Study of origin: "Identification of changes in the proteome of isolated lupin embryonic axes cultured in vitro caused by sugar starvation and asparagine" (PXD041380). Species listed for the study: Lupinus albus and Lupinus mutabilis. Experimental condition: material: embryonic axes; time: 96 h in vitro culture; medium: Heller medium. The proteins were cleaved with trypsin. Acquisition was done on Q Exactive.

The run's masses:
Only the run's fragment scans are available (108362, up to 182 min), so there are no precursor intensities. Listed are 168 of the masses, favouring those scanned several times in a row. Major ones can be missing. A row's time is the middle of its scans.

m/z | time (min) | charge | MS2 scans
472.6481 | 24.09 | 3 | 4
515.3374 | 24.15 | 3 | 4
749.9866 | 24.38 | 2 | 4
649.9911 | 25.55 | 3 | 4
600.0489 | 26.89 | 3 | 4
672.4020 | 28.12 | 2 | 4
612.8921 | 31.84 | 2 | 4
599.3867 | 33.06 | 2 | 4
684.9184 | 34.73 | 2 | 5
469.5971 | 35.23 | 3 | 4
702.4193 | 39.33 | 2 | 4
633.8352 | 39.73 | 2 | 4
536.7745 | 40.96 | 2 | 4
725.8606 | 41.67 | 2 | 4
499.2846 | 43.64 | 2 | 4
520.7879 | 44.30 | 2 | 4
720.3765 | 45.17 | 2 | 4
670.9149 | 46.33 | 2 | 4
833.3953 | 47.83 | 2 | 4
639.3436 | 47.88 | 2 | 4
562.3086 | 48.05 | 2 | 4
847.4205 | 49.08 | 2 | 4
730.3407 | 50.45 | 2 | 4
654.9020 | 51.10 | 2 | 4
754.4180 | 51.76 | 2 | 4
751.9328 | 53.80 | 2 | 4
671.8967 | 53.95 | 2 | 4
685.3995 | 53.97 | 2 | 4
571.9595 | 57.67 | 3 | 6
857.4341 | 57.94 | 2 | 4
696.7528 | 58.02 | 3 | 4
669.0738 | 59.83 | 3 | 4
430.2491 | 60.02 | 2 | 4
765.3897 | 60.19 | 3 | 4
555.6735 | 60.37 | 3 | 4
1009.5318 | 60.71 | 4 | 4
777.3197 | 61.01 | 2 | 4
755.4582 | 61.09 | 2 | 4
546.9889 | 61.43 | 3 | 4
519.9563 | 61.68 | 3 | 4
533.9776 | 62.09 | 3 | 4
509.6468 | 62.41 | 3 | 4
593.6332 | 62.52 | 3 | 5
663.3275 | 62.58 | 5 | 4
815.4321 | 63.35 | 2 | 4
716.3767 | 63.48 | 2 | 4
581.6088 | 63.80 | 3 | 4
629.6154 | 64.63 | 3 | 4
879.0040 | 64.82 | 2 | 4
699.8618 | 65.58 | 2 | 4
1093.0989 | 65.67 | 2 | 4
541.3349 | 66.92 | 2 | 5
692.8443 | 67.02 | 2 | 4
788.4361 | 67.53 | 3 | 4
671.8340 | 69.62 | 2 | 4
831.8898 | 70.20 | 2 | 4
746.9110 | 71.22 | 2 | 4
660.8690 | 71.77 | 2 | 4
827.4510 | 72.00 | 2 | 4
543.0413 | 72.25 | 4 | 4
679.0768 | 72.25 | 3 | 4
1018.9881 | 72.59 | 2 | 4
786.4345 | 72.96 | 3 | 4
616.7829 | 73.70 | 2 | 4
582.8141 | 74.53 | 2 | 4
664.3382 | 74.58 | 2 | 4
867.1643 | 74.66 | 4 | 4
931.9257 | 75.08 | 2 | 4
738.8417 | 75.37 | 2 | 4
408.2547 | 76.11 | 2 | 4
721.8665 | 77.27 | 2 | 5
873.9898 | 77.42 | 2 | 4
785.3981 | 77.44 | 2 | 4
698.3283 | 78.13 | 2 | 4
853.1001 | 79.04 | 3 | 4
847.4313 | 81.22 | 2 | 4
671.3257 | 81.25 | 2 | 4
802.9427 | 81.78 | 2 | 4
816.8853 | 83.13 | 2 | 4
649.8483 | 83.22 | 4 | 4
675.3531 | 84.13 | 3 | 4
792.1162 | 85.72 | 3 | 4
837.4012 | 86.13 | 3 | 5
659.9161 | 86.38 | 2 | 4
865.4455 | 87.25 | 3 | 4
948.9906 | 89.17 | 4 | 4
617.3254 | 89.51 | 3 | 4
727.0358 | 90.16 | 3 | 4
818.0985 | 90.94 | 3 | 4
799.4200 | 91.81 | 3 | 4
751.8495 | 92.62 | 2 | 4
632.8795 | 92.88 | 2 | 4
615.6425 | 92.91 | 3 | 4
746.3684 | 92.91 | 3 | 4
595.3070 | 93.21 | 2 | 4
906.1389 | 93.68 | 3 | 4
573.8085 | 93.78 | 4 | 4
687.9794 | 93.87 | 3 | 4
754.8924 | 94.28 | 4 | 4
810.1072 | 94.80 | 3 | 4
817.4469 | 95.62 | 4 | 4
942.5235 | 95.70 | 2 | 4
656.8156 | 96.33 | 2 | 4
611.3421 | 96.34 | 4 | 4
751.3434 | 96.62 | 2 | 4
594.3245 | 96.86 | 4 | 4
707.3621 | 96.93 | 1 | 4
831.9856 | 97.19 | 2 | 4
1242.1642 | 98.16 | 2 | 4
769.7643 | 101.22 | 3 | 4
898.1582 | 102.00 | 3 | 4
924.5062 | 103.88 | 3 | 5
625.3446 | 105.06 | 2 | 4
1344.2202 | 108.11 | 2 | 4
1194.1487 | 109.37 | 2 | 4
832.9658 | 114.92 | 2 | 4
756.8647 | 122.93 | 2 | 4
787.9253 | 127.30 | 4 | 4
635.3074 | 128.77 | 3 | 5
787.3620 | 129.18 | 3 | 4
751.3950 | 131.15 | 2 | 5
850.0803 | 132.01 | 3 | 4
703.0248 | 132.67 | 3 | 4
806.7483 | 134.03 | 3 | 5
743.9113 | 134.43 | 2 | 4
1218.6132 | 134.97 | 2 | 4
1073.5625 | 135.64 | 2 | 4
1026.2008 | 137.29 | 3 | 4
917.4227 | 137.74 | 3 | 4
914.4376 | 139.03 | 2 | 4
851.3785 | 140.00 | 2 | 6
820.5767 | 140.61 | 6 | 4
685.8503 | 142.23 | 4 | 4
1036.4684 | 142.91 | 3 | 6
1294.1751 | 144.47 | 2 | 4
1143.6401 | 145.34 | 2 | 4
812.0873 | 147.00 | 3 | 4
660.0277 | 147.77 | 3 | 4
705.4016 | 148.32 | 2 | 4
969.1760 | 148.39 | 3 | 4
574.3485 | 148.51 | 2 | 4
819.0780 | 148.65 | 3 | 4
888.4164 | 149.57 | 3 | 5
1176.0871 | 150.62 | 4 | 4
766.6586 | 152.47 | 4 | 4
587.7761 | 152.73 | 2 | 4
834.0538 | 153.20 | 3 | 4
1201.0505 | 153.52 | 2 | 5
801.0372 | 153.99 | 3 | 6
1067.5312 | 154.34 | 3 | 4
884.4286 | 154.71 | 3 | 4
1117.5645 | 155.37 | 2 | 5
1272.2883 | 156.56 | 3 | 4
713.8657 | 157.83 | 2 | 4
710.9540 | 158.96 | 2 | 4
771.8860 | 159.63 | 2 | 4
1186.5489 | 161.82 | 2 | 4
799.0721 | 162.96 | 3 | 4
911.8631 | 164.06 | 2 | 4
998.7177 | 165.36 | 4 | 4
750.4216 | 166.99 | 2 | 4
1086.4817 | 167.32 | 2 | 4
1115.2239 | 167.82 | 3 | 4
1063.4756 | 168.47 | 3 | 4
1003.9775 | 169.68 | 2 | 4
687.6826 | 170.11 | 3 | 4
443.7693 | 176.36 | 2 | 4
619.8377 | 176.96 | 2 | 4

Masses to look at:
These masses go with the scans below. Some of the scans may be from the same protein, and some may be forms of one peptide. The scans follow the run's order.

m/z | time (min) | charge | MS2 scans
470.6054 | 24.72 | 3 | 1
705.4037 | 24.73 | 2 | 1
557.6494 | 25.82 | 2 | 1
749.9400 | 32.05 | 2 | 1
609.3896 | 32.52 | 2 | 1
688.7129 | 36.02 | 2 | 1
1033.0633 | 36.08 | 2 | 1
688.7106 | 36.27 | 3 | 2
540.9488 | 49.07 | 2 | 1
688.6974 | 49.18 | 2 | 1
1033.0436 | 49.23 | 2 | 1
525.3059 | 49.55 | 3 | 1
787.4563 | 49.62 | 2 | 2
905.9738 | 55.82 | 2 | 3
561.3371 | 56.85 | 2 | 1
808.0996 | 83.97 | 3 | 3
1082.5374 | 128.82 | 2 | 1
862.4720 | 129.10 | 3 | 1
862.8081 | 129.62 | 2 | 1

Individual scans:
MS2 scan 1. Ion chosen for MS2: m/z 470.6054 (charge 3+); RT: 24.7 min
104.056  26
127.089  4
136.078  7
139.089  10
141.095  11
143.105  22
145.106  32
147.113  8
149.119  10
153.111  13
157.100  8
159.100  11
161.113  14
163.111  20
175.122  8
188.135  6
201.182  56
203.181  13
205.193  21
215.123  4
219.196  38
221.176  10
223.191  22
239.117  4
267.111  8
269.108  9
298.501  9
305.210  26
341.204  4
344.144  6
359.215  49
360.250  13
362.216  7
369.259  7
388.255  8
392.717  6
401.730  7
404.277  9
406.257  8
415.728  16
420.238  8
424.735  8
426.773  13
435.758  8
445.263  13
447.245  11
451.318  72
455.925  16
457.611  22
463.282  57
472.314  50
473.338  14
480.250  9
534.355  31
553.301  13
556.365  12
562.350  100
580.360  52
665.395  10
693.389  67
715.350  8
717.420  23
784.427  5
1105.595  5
Ions assigned: 451.318 y1, 580.360 y2, 717.420 y3, 359.215 y3++, 424.735 y4++, 406.257 b1, 463.282 b2, 562.350 b3, 693.389 b4, 415.728 b5++, 480.250 b6++, 534.355 a3, 665.395 a4, 269.108 internal MH
Call: (+304.21)-TGVMHEK(+304.21) (99%)
From: Trehalase (Lalb_Chr05g0223881, A0A6A4QKM0, Lupinus albus)

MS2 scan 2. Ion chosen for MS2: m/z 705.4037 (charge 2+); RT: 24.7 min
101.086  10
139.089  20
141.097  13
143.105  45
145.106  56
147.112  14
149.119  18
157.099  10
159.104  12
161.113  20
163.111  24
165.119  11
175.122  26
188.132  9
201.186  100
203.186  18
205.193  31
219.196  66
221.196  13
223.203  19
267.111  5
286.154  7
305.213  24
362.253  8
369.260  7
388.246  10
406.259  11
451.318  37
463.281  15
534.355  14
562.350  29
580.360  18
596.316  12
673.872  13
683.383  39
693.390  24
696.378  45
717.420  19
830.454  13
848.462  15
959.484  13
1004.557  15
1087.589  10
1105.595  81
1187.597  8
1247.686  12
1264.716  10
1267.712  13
The same neutral mass as scan 1, at another charge and at about the same time. Shared peaks include scan 1's b1, b2, b3, b4, y1, y2 and y3.
Ions assigned: 451.318 y1, 580.360 y2, 717.420 y3, 848.462 y4, 1004.557 y6, 406.259 b1, 463.281 b2, 562.350 b3, 693.390 b4, 830.454 b5, 959.484 b6, 534.355 a3, 305.213 whole tag
Call: (+304.21)-TGVMHEK(+304.21) (99%)
From: Trehalase (Lalb_Chr05g0223881, A0A6A4QKM0, Lupinus albus)

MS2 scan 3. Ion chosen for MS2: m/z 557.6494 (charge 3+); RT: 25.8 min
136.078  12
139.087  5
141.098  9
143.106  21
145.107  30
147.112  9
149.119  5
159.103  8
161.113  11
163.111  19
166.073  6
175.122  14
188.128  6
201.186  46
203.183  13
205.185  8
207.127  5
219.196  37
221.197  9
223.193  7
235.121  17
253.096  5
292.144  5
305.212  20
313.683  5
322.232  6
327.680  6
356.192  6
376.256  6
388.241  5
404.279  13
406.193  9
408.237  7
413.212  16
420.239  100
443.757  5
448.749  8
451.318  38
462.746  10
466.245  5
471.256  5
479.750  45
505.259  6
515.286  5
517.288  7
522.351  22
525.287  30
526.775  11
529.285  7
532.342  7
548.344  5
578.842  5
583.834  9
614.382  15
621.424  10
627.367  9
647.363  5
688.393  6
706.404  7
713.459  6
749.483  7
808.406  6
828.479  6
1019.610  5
Ions assigned: 451.318 y1, 614.382 y2, 713.459 y3, 828.479 y4, 404.279 b1, 532.342 b2, 706.404 b4, 479.750 b6++, 529.285 b7++, 688.393 b4-H2O, 136.078 imm(Y), 305.212 whole tag
Call: (+304.21)-VQSSHDVYK(+304.21) (99%)
From: non-specific serine/threonine protein kinase (Lalb_Chr16g0385661, A0A6A4P3X7, Lupinus albus)

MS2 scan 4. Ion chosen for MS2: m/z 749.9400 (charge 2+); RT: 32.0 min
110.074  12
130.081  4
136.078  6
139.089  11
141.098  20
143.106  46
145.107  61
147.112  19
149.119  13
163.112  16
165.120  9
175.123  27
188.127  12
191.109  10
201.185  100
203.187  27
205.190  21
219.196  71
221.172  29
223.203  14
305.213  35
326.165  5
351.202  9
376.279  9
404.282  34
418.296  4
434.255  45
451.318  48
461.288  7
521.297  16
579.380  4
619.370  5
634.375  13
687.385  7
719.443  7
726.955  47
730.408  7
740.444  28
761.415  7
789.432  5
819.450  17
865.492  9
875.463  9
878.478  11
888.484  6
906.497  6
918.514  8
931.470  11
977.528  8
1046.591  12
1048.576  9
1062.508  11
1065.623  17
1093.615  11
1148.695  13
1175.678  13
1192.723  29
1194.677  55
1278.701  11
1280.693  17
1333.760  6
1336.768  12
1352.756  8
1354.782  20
Ions assigned: 451.318 y1, 865.492 y6, 1065.623 y8, 434.255 b1, 521.297 b2, 634.375 b3, 819.450 b5, 906.497 b6, 977.528 b7, 1048.576 b8, 687.385 b4-H2O, 888.484 b6-H2O, 305.213 whole tag
Call: (+304.21)-ESLANSAAK(+304.21) (99%)
From: Uncharacterized protein (LLUT_LOCUS17324, A0AAV1X3I7, Lupinus luteus)

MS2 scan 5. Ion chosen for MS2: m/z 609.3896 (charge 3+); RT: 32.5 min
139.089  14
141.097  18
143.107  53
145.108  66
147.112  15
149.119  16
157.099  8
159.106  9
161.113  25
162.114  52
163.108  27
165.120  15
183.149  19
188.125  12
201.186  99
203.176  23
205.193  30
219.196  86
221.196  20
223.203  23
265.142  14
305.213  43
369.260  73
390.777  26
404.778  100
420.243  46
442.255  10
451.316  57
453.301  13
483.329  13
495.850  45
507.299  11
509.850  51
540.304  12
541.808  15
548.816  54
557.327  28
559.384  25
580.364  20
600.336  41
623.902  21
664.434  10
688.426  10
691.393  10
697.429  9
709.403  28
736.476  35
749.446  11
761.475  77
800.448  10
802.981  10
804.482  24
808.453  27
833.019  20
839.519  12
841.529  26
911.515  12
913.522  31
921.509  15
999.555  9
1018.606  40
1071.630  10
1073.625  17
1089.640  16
Ions assigned: 451.316 y1, 580.364 y2, 709.403 y3, 1018.606 y6, 1089.640 y7, 369.260 b1++, 404.778 b2++, 453.301 b3++, 509.850 b4++, 559.384 b5++, 623.902 b6++, 688.426 b7++, 691.393 y3-H2O, 1071.630 y7-H2O, 305.213 whole tag
Call: (+304.21)-K(+304.21)APIVEEK(+304.21) (99%)
From: cysteine--tRNA ligase (Lalb_Chr21g0308811, A0A6A4NS80, Lupinus albus)

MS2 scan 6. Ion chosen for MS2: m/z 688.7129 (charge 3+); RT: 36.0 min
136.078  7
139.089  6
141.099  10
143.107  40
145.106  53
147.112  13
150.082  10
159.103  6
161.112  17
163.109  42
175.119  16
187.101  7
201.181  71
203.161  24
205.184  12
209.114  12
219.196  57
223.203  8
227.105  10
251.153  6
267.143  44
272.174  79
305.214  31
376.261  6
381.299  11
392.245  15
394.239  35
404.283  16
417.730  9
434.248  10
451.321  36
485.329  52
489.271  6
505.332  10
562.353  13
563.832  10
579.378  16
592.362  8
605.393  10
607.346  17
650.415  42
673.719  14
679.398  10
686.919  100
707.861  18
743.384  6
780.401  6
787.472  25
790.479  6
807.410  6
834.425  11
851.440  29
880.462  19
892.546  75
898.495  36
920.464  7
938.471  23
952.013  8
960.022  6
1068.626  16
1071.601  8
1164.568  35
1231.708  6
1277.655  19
Ions assigned: 451.321 y1, 579.378 y2, 650.415 y3, 787.472 y4, 394.239 y4++, 563.832 y7++, 607.346 y8++, 780.401 y12++, 392.245 b1, 505.332 b2, 592.362 b3, 679.398 b4, 851.440 b6, 938.471 b7, 1164.568 b9, 1277.655 b10, 707.861 b11++, 743.384 b12++, 807.410 b13++, 562.353 y2-NH3, 920.464 b7-H2O, 305.214 whole tag
Call: (+304.21)-SLSSGDSPEIHAQK(+304.21) (99%)
From: Uncharacterized protein (LLUT_LOCUS17324, A0AAV1X3I7, Lupinus luteus)

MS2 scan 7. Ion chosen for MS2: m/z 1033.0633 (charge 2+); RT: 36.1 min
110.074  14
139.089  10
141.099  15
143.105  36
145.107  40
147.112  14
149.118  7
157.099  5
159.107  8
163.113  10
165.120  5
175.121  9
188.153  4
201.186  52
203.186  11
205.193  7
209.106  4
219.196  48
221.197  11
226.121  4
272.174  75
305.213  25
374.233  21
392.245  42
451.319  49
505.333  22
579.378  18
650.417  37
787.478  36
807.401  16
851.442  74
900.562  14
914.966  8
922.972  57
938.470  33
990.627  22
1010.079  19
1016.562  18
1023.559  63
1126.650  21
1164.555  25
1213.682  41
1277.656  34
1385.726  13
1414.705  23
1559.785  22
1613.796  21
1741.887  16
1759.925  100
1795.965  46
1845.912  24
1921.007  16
Ions assigned: 451.319 y1, 579.378 y2, 650.417 y3, 787.478 y4, 900.562 y5, 1126.650 y7, 1213.682 y8, 1385.726 y10, 1559.785 y12, 392.245 b1, 505.333 b2, 851.442 b6, 938.470 b7, 1164.555 b9, 1277.656 b10, 1414.705 b11, 1613.796 b13, 807.401 b13++, 1023.559 p-H2O++, 110.074 imm(H), 305.213 whole tag
Call: (+304.21)-SLSSGDSPEIHAQK(+304.21) isolated at M+1 (99%)
From: Uncharacterized protein (LLUT_LOCUS17324, A0AAV1X3I7, Lupinus luteus)

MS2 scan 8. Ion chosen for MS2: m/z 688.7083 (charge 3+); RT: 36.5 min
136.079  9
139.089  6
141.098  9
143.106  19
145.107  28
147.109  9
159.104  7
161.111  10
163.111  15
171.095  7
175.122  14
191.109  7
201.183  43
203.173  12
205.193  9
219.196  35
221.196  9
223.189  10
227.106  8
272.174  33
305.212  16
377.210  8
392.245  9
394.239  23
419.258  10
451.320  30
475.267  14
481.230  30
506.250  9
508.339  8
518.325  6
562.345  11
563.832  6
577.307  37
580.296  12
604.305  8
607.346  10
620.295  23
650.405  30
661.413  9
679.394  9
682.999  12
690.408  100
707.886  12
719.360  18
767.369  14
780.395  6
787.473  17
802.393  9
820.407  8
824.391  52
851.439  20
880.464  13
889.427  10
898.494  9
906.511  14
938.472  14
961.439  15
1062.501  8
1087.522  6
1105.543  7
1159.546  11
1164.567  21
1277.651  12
Same precursor as scan 6. Shared peaks include scan 6's b10, y1, y3, y4, y4++, y7++, y8++ and y12++.
Ions assigned: 451.320 y1, 650.405 y3, 787.473 y4, 394.239 y4++, 563.832 y7++, 607.346 y8++, 780.395 y12++, 392.245 b1, 679.394 b4, 851.439 b6, 938.472 b7, 1164.567 b9, 1277.651 b10, 562.345 y2-NH3, 305.212 whole tag
Call: (+304.21)-SLSSGDSPEIHAQK(+304.21) (99%)
From: Uncharacterized protein (LLUT_LOCUS17324, A0AAV1X3I7, Lupinus luteus)

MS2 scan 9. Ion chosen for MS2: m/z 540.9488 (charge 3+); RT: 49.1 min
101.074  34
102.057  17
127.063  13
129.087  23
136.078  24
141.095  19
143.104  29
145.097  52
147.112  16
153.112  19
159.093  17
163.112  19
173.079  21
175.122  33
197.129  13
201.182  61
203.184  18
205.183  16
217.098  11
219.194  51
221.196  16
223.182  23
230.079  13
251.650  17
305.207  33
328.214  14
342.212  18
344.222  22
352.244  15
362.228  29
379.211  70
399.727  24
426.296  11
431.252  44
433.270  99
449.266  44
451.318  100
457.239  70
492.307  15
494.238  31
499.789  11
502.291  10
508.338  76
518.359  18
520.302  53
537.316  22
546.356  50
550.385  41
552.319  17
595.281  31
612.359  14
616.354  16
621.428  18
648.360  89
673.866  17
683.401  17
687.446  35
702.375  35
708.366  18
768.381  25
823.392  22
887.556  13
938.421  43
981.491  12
Ions assigned: 175.122 y1, 379.211 y3, 494.238 y4, 595.281 y5, 708.366 y6, 823.392 y7, 938.421 y8, 433.270 b1, 546.356 b2, 683.401 b3, 342.212 b3++, 399.727 b4++, 457.239 b5++, 518.359 a2
Call: (+304.21)-QLHDDLTN(+0.98)GFR (99%)
From: V-type proton ATPase catalytic subunit A (LLUT_LOCUS9652, A0AAV1WI62, Lupinus luteus)

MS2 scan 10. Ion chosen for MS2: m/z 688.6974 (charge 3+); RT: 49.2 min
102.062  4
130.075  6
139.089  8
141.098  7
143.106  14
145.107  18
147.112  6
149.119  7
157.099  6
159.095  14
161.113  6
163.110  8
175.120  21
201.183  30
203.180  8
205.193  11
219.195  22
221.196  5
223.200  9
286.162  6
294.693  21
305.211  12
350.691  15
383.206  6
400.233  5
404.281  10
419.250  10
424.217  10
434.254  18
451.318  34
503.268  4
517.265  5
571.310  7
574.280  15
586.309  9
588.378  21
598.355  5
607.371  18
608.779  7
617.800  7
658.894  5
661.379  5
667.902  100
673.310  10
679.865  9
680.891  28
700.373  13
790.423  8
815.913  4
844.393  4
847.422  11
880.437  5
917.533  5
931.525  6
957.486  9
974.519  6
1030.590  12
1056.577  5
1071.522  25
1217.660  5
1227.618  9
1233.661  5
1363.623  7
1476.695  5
Ions assigned: 451.318 y1, 588.378 y2, 294.693 y2++, 917.533 y5, 1217.660 y7, 815.913 y10++, 434.254 b1, 571.310 b2, 286.162 b2++, 847.422 b4, 424.217 b4++, 517.265 b5++, 574.280 b6++, 617.800 b7++, 1363.623 b8, 1476.695 b9, 608.779 b7-H2O++, 673.310 b8-H2O++, 305.211 whole tag
Call: (+304.21)-EHEFWNSEIHK(+304.21) (99%)
From: Trehalase (Lalb_Chr05g0223881, A0A6A4QKM0, Lupinus albus)
Likely interfering peptide: (+304.21)-NIEEWPQR/2 at m/z 688.36, with 175.120 y1, 400.233 y3, 586.309 y4, 661.379 b3, 790.423 b4, 844.393 y6, 957.486 y7

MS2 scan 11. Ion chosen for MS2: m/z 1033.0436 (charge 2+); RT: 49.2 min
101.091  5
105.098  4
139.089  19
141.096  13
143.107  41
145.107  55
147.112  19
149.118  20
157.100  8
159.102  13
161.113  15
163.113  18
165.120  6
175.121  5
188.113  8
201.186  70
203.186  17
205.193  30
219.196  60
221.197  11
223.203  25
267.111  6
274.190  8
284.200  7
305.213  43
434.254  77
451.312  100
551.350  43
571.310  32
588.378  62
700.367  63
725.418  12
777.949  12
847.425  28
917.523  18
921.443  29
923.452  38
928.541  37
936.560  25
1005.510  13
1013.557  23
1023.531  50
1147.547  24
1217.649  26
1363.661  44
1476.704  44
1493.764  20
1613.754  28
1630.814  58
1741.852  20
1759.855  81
Ions assigned: 451.312 y1, 588.378 y2, 917.523 y5, 1217.649 y7, 1493.764 y9, 1630.814 y10, 434.254 b1, 571.310 b2, 700.367 b3, 847.425 b4, 1147.547 b6, 1476.704 b9, 1613.754 b10, 1013.557 y6-H2O, 1023.531 p-H2O++, 305.213 whole tag
Call: (+304.21)-EHEFWNSEIHK(+304.21) isolated at M+1 (99%)
From: Trehalase (Lalb_Chr05g0223881, A0A6A4QKM0, Lupinus albus)

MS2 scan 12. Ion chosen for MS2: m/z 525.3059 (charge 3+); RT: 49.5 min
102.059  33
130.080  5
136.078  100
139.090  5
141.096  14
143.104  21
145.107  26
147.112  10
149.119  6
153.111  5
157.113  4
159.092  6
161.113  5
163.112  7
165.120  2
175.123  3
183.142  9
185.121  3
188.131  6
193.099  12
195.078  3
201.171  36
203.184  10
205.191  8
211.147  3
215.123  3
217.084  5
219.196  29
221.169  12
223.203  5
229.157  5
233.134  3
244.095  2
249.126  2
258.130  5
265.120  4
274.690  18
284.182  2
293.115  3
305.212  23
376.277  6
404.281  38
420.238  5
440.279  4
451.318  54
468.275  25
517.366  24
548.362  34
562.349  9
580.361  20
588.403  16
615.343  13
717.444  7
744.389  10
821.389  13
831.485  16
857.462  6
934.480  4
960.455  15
Ions assigned: 451.318 y1, 580.361 y2, 857.462 y5, 404.281 b1, 517.366 b2, 588.403 b3, 717.444 b4, 831.485 b6, 562.349 y2-H2O, 244.095 internal EGG, 136.078 imm(Y), 305.212 whole tag
Call: (+304.21)-VLAEGGYEK(+304.21) (99%)
From: Putative GRAM domain, PH domain-containing protein (Lalb_Chr16g0381821, A0A6A5MQJ8, Lupinus albus)

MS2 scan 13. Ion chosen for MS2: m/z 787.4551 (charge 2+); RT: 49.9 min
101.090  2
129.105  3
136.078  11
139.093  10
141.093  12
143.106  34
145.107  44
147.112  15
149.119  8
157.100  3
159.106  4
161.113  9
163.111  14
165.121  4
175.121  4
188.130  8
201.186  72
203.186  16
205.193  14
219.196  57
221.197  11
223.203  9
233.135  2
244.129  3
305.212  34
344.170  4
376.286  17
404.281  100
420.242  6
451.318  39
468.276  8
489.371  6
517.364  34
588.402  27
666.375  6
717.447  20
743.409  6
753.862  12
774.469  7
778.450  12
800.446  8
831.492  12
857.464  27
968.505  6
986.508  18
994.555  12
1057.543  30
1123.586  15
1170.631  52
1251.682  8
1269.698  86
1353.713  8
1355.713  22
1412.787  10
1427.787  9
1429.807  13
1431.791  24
The same neutral mass as scan 12, in a different charge state and at about the same time. Shared peaks include that scan's b1, b2, b3, b4, b6, y1 and y5.
Ions assigned: 451.318 y1, 800.446 y4, 857.464 y5, 986.508 y6, 1057.543 y7, 1170.631 y8, 404.281 b1, 517.364 b2, 588.402 b3, 717.447 b4, 774.469 b5, 831.492 b6, 994.555 b7, 1123.586 b8, 968.505 y6-H2O, 376.286 a1, 489.371 a2, 778.450 p-H2O++, 136.078 imm(Y), 305.212 whole tag
Call: (+304.21)-VLAEGGYEK(+304.21) (99%)
From: Putative GRAM domain, PH domain-containing protein (Lalb_Chr16g0381821, A0A6A5MQJ8, Lupinus albus)

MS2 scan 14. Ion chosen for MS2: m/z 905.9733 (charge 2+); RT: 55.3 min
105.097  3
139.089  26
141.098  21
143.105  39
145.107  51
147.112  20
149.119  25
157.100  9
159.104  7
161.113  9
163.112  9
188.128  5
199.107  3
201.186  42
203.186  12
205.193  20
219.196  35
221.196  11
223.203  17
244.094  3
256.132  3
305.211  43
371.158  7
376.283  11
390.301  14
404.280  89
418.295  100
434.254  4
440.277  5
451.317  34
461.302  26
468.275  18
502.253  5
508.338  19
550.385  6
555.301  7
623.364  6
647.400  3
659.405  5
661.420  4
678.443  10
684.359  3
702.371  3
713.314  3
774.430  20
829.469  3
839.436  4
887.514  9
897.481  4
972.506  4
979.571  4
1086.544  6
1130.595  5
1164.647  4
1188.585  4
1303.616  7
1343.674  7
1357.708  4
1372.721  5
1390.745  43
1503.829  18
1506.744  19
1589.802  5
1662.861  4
Ions assigned: 451.317 y1, 508.338 y2, 623.364 y3, 839.436 y5, 1343.674 y11, 468.275 b1, 555.301 b2, 702.371 b3, 972.506 b7, 1188.585 b9, 1303.616 b10, 684.359 b3-H2O, 440.277 a1, 305.211 whole tag
Call: (+304.21)-YSFGGGVTDDGK(+304.21) (90%)
From: Prolyl endopeptidase (Lalb_Chr23g0265881, A0A6A4NAV2, Lupinus albus)

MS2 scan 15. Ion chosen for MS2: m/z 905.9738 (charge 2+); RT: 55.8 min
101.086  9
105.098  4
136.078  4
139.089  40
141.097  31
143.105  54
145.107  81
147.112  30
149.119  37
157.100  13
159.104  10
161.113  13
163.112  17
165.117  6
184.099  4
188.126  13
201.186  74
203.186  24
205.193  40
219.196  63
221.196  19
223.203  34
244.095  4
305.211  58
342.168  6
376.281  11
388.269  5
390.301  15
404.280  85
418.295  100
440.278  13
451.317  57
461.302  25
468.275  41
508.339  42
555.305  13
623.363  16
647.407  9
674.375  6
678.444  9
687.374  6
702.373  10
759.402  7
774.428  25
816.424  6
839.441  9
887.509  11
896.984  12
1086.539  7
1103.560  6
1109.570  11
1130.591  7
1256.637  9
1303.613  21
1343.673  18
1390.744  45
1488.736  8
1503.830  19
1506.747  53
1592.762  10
The same precursor as scan 14. Shared peaks include that scan's b2, b3, b10, y1, y2, y3, y5 and y11.
Ions assigned: 451.317 y1, 508.339 y2, 623.363 y3, 839.441 y5, 1109.570 y9, 1256.637 y10, 1343.673 y11, 468.275 b1, 555.305 b2, 702.373 b3, 759.402 b4, 816.424 b5, 1303.613 b10, 440.278 a1, 674.375 a3, 136.078 imm(Y), 305.211 whole tag
Call: (+304.21)-YSFGGGVTDDGK(+304.21) (99%)
From: Prolyl endopeptidase (Lalb_Chr23g0265881, A0A6A4NAV2, Lupinus albus)

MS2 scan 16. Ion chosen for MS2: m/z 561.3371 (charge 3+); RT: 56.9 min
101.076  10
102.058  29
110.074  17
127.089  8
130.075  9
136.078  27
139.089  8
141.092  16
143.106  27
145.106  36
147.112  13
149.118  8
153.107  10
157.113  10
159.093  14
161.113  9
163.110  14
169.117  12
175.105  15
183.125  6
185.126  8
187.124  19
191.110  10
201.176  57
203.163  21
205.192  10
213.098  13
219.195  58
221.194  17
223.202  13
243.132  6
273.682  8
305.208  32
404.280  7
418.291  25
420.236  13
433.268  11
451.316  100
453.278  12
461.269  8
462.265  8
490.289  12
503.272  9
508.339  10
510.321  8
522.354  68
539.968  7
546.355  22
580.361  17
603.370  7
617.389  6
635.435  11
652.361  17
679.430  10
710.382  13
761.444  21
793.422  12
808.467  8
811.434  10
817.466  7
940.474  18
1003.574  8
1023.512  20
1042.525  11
Ions assigned: 451.316 y1, 580.361 y2, 679.430 y3, 808.467 y4, 418.291 b1, 546.355 b2, 761.444 b4, 1003.574 b6
Call: (+304.21)-IQSQIEVEK(+304.21) (99%)
From: cysteine--tRNA ligase (Lalb_Chr21g0308811, A0A6A4NS80, Lupinus albus)

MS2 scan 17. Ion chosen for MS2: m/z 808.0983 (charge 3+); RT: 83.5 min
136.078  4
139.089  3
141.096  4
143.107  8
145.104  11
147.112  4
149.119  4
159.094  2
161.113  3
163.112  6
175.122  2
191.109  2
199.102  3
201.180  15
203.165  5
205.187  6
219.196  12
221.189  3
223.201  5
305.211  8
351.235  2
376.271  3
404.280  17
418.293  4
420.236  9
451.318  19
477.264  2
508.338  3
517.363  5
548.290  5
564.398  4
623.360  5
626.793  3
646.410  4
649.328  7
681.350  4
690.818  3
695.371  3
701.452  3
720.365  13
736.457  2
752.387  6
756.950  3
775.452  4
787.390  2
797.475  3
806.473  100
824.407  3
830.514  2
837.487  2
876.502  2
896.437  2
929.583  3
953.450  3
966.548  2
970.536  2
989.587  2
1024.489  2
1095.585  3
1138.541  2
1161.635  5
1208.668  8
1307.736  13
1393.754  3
Ions assigned: 451.318 y1, 564.398 y2, 701.452 y3, 351.235 y3++, 830.514 y4, 929.583 y5, 420.236 b1, 548.290 b2, 695.371 b3, 824.407 b4, 953.450 b5, 1024.489 b6, 1138.541 b7, 305.211 whole tag
Call: (+304.21)-DQFEEANNQIVEHLK(+304.21) (90%)
From: Uncharacterized protein (LLUT_LOCUS17324, A0AAV1X3I7, Lupinus luteus)

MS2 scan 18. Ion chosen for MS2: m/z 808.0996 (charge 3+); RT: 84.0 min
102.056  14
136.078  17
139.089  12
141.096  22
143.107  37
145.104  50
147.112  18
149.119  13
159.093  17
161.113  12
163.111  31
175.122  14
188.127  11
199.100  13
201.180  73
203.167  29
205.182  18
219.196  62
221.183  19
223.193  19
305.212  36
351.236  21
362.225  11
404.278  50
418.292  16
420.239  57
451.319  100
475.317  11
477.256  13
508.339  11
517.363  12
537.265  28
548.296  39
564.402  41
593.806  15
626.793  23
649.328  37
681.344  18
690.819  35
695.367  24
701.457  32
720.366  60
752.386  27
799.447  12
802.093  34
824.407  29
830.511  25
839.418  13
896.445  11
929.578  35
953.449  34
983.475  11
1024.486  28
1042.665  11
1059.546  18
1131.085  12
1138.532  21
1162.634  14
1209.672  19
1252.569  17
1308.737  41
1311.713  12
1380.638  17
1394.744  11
Same precursor as scan 17. The peaks in common include scan 17's b6, b7, y1, y2, y3, y3++, y4 and y5.
Ions assigned: 451.319 y1, 564.402 y2, 701.457 y3, 351.236 y3++, 830.511 y4, 929.578 y5, 1042.665 y6, 420.239 b1, 548.296 b2, 695.367 b3, 824.407 b4, 953.449 b5, 1024.486 b6, 1138.532 b7, 1252.569 b8, 1380.638 b9, 802.093 p-H2O+++, 102.056 imm(E), 305.212 whole tag
Call: (+304.21)-DQFEEANNQIVEHLK(+304.21) (99%)
From: Uncharacterized protein (LLUT_LOCUS17324, A0AAV1X3I7, Lupinus luteus)

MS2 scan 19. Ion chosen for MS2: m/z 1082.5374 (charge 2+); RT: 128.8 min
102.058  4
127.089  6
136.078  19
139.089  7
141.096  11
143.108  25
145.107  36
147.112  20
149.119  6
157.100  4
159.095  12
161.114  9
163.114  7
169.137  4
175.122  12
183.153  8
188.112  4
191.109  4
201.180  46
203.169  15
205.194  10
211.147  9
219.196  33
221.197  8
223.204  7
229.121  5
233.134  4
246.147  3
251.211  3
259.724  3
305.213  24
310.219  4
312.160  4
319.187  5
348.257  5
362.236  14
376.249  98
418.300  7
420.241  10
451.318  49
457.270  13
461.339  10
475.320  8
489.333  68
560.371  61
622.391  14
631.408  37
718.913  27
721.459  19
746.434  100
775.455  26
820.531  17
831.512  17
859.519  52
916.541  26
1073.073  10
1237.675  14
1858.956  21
Ions assigned: none
Call: not identified

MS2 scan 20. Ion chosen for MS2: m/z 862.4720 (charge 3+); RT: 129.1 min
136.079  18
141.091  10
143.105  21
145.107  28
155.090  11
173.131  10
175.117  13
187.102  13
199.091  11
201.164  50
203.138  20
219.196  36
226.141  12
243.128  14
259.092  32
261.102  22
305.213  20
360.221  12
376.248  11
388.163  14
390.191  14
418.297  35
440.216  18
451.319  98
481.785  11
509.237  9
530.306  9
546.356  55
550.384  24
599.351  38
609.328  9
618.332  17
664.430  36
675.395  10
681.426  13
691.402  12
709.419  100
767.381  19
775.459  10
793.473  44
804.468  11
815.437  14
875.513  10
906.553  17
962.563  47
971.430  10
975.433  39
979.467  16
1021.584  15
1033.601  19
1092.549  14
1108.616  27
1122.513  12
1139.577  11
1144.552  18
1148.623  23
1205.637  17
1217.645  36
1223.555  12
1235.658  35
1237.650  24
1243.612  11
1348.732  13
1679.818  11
Ions assigned: 451.319 y1, 550.384 y2, 664.430 y3, 793.473 y4, 906.553 y5, 1021.584 y6, 1108.616 y7, 1237.650 y8, 418.297 b1, 546.356 b2, 709.419 b3, 962.563 b6, 1033.601 b7, 1148.623 b8, 1235.658 b9, 1348.732 b10, 775.459 y4-H2O, 691.402 b3-H2O, 1217.645 b9-H2O, 681.426 a3, 440.216 internal PGVAD, 305.213 whole tag
Call: (+304.21)-IQYPGVADSIESDIENVK(+304.21) (99%)
From: Putative cadmium-transporting ATPase (Lalb_Chr02g0147261, A0A6A4R0K8, Lupinus albus)

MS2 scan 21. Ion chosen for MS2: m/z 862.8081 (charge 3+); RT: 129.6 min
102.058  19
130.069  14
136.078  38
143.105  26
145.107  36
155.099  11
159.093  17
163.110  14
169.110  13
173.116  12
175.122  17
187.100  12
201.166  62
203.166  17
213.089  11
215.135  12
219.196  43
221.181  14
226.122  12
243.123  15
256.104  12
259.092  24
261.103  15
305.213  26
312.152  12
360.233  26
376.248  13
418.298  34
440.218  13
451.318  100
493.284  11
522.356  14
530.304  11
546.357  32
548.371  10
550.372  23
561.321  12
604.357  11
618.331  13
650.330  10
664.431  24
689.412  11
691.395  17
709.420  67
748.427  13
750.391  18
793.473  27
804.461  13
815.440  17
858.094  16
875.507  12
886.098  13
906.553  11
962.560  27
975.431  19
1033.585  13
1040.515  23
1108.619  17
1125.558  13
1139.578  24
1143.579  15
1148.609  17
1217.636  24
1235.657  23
Ions assigned: 451.318 y1, 664.431 y3, 793.473 y4, 906.553 y5, 1108.619 y7, 418.298 b1, 546.357 b2, 709.420 b3, 962.560 b6, 1033.585 b7, 1148.609 b8, 1235.657 b9, 1217.636 b9-H2O, 440.218 internal PGVAD, 136.078 imm(Y), 305.213 whole tag
Call: (+304.21)-IQYPGVADSIESDIENVK(+304.21) isolated at M+1 (99%)
From: Putative cadmium-transporting ATPase (Lalb_Chr02g0147261, A0A6A4R0K8, Lupinus albus)

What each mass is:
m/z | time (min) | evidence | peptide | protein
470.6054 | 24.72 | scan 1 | (+304.21)-TGVMHEK(+304.21) | Trehalase (A0A6A4QKM0)
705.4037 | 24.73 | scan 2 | (+304.21)-TGVMHEK(+304.21) | Trehalase (A0A6A4QKM0)
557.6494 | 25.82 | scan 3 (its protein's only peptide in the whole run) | (+304.21)-VQSSHDVYK(+304.21) | non-specific serine/threonine protein kinase (A0A6A4P3X7) (rests on one peptide)
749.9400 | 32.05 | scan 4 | (+304.21)-ESLANSAAK(+304.21) | Uncharacterized protein (A0AAV1X3I7)
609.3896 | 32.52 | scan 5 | (+304.21)-K(+304.21)APIVEEK(+304.21) | cysteine--tRNA ligase (A0A6A4NS80)
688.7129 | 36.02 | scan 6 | (+304.21)-SLSSGDSPEIHAQK(+304.21) | Uncharacterized protein (A0AAV1X3I7)
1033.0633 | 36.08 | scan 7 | (+304.21)-SLSSGDSPEIHAQK(+304.21) isolated at M+1 | Uncharacterized protein (A0AAV1X3I7)
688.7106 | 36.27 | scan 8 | (+304.21)-SLSSGDSPEIHAQK(+304.21) | Uncharacterized protein (A0AAV1X3I7)
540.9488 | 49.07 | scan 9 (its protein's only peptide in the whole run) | (+304.21)-QLHDDLTN(+0.98)GFR | V-type proton ATPase catalytic subunit A (A0AAV1WI62) (rests on one peptide)
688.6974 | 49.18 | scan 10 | (+304.21)-EHEFWNSEIHK(+304.21) | Trehalase (A0A6A4QKM0)
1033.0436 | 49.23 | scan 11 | (+304.21)-EHEFWNSEIHK(+304.21) isolated at M+1 | Trehalase (A0A6A4QKM0)
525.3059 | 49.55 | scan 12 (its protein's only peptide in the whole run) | (+304.21)-VLAEGGYEK(+304.21) | Putative GRAM domain, PH domain-containing protein (A0A6A5MQJ8) (rests on one peptide)
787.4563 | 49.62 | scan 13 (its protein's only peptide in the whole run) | (+304.21)-VLAEGGYEK(+304.21) | Putative GRAM domain, PH domain-containing protein (A0A6A5MQJ8) (rests on one peptide)
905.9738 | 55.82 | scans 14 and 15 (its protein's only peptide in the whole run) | (+304.21)-YSFGGGVTDDGK(+304.21) | Prolyl endopeptidase (A0A6A4NAV2) (rests on one peptide)
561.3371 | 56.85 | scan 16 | (+304.21)-IQSQIEVEK(+304.21) | cysteine--tRNA ligase (A0A6A4NS80)
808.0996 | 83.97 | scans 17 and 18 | (+304.21)-DQFEEANNQIVEHLK(+304.21) | Uncharacterized protein (A0AAV1X3I7)
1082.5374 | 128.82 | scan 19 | no label | -
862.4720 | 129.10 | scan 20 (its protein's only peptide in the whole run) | (+304.21)-IQYPGVADSIESDIENVK(+304.21) | Putative cadmium-transporting ATPase (A0A6A4R0K8) (rests on one peptide)
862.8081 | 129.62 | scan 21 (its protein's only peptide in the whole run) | (+304.21)-IQYPGVADSIESDIENVK(+304.21) isolated at M+1 | Putative cadmium-transporting ATPase (A0A6A4R0K8) (rests on one peptide)

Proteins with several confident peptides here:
- Scans 1, 2, 10 and 11: 2 peptides of Trehalase (Lalb_Chr05g0223881, A0A6A4QKM0, Lupinus albus). These scans cover residues 25-35 and 291-297 of its 342 residues.
- Scans 4, 6, 7, 8, 17 and 18: 3 peptides of Uncharacterized protein (LLUT_LOCUS17324, A0AAV1X3I7, Lupinus luteus). These scans cover residues 295-308, 317-325 and 398-412 of its 684 residues.
- Scans 5 and 16: 2 peptides of cysteine--tRNA ligase (Lalb_Chr21g0308811, A0A6A4NS80, Lupinus albus). These scans cover residues 440-448 and 545-552 of its 570 residues.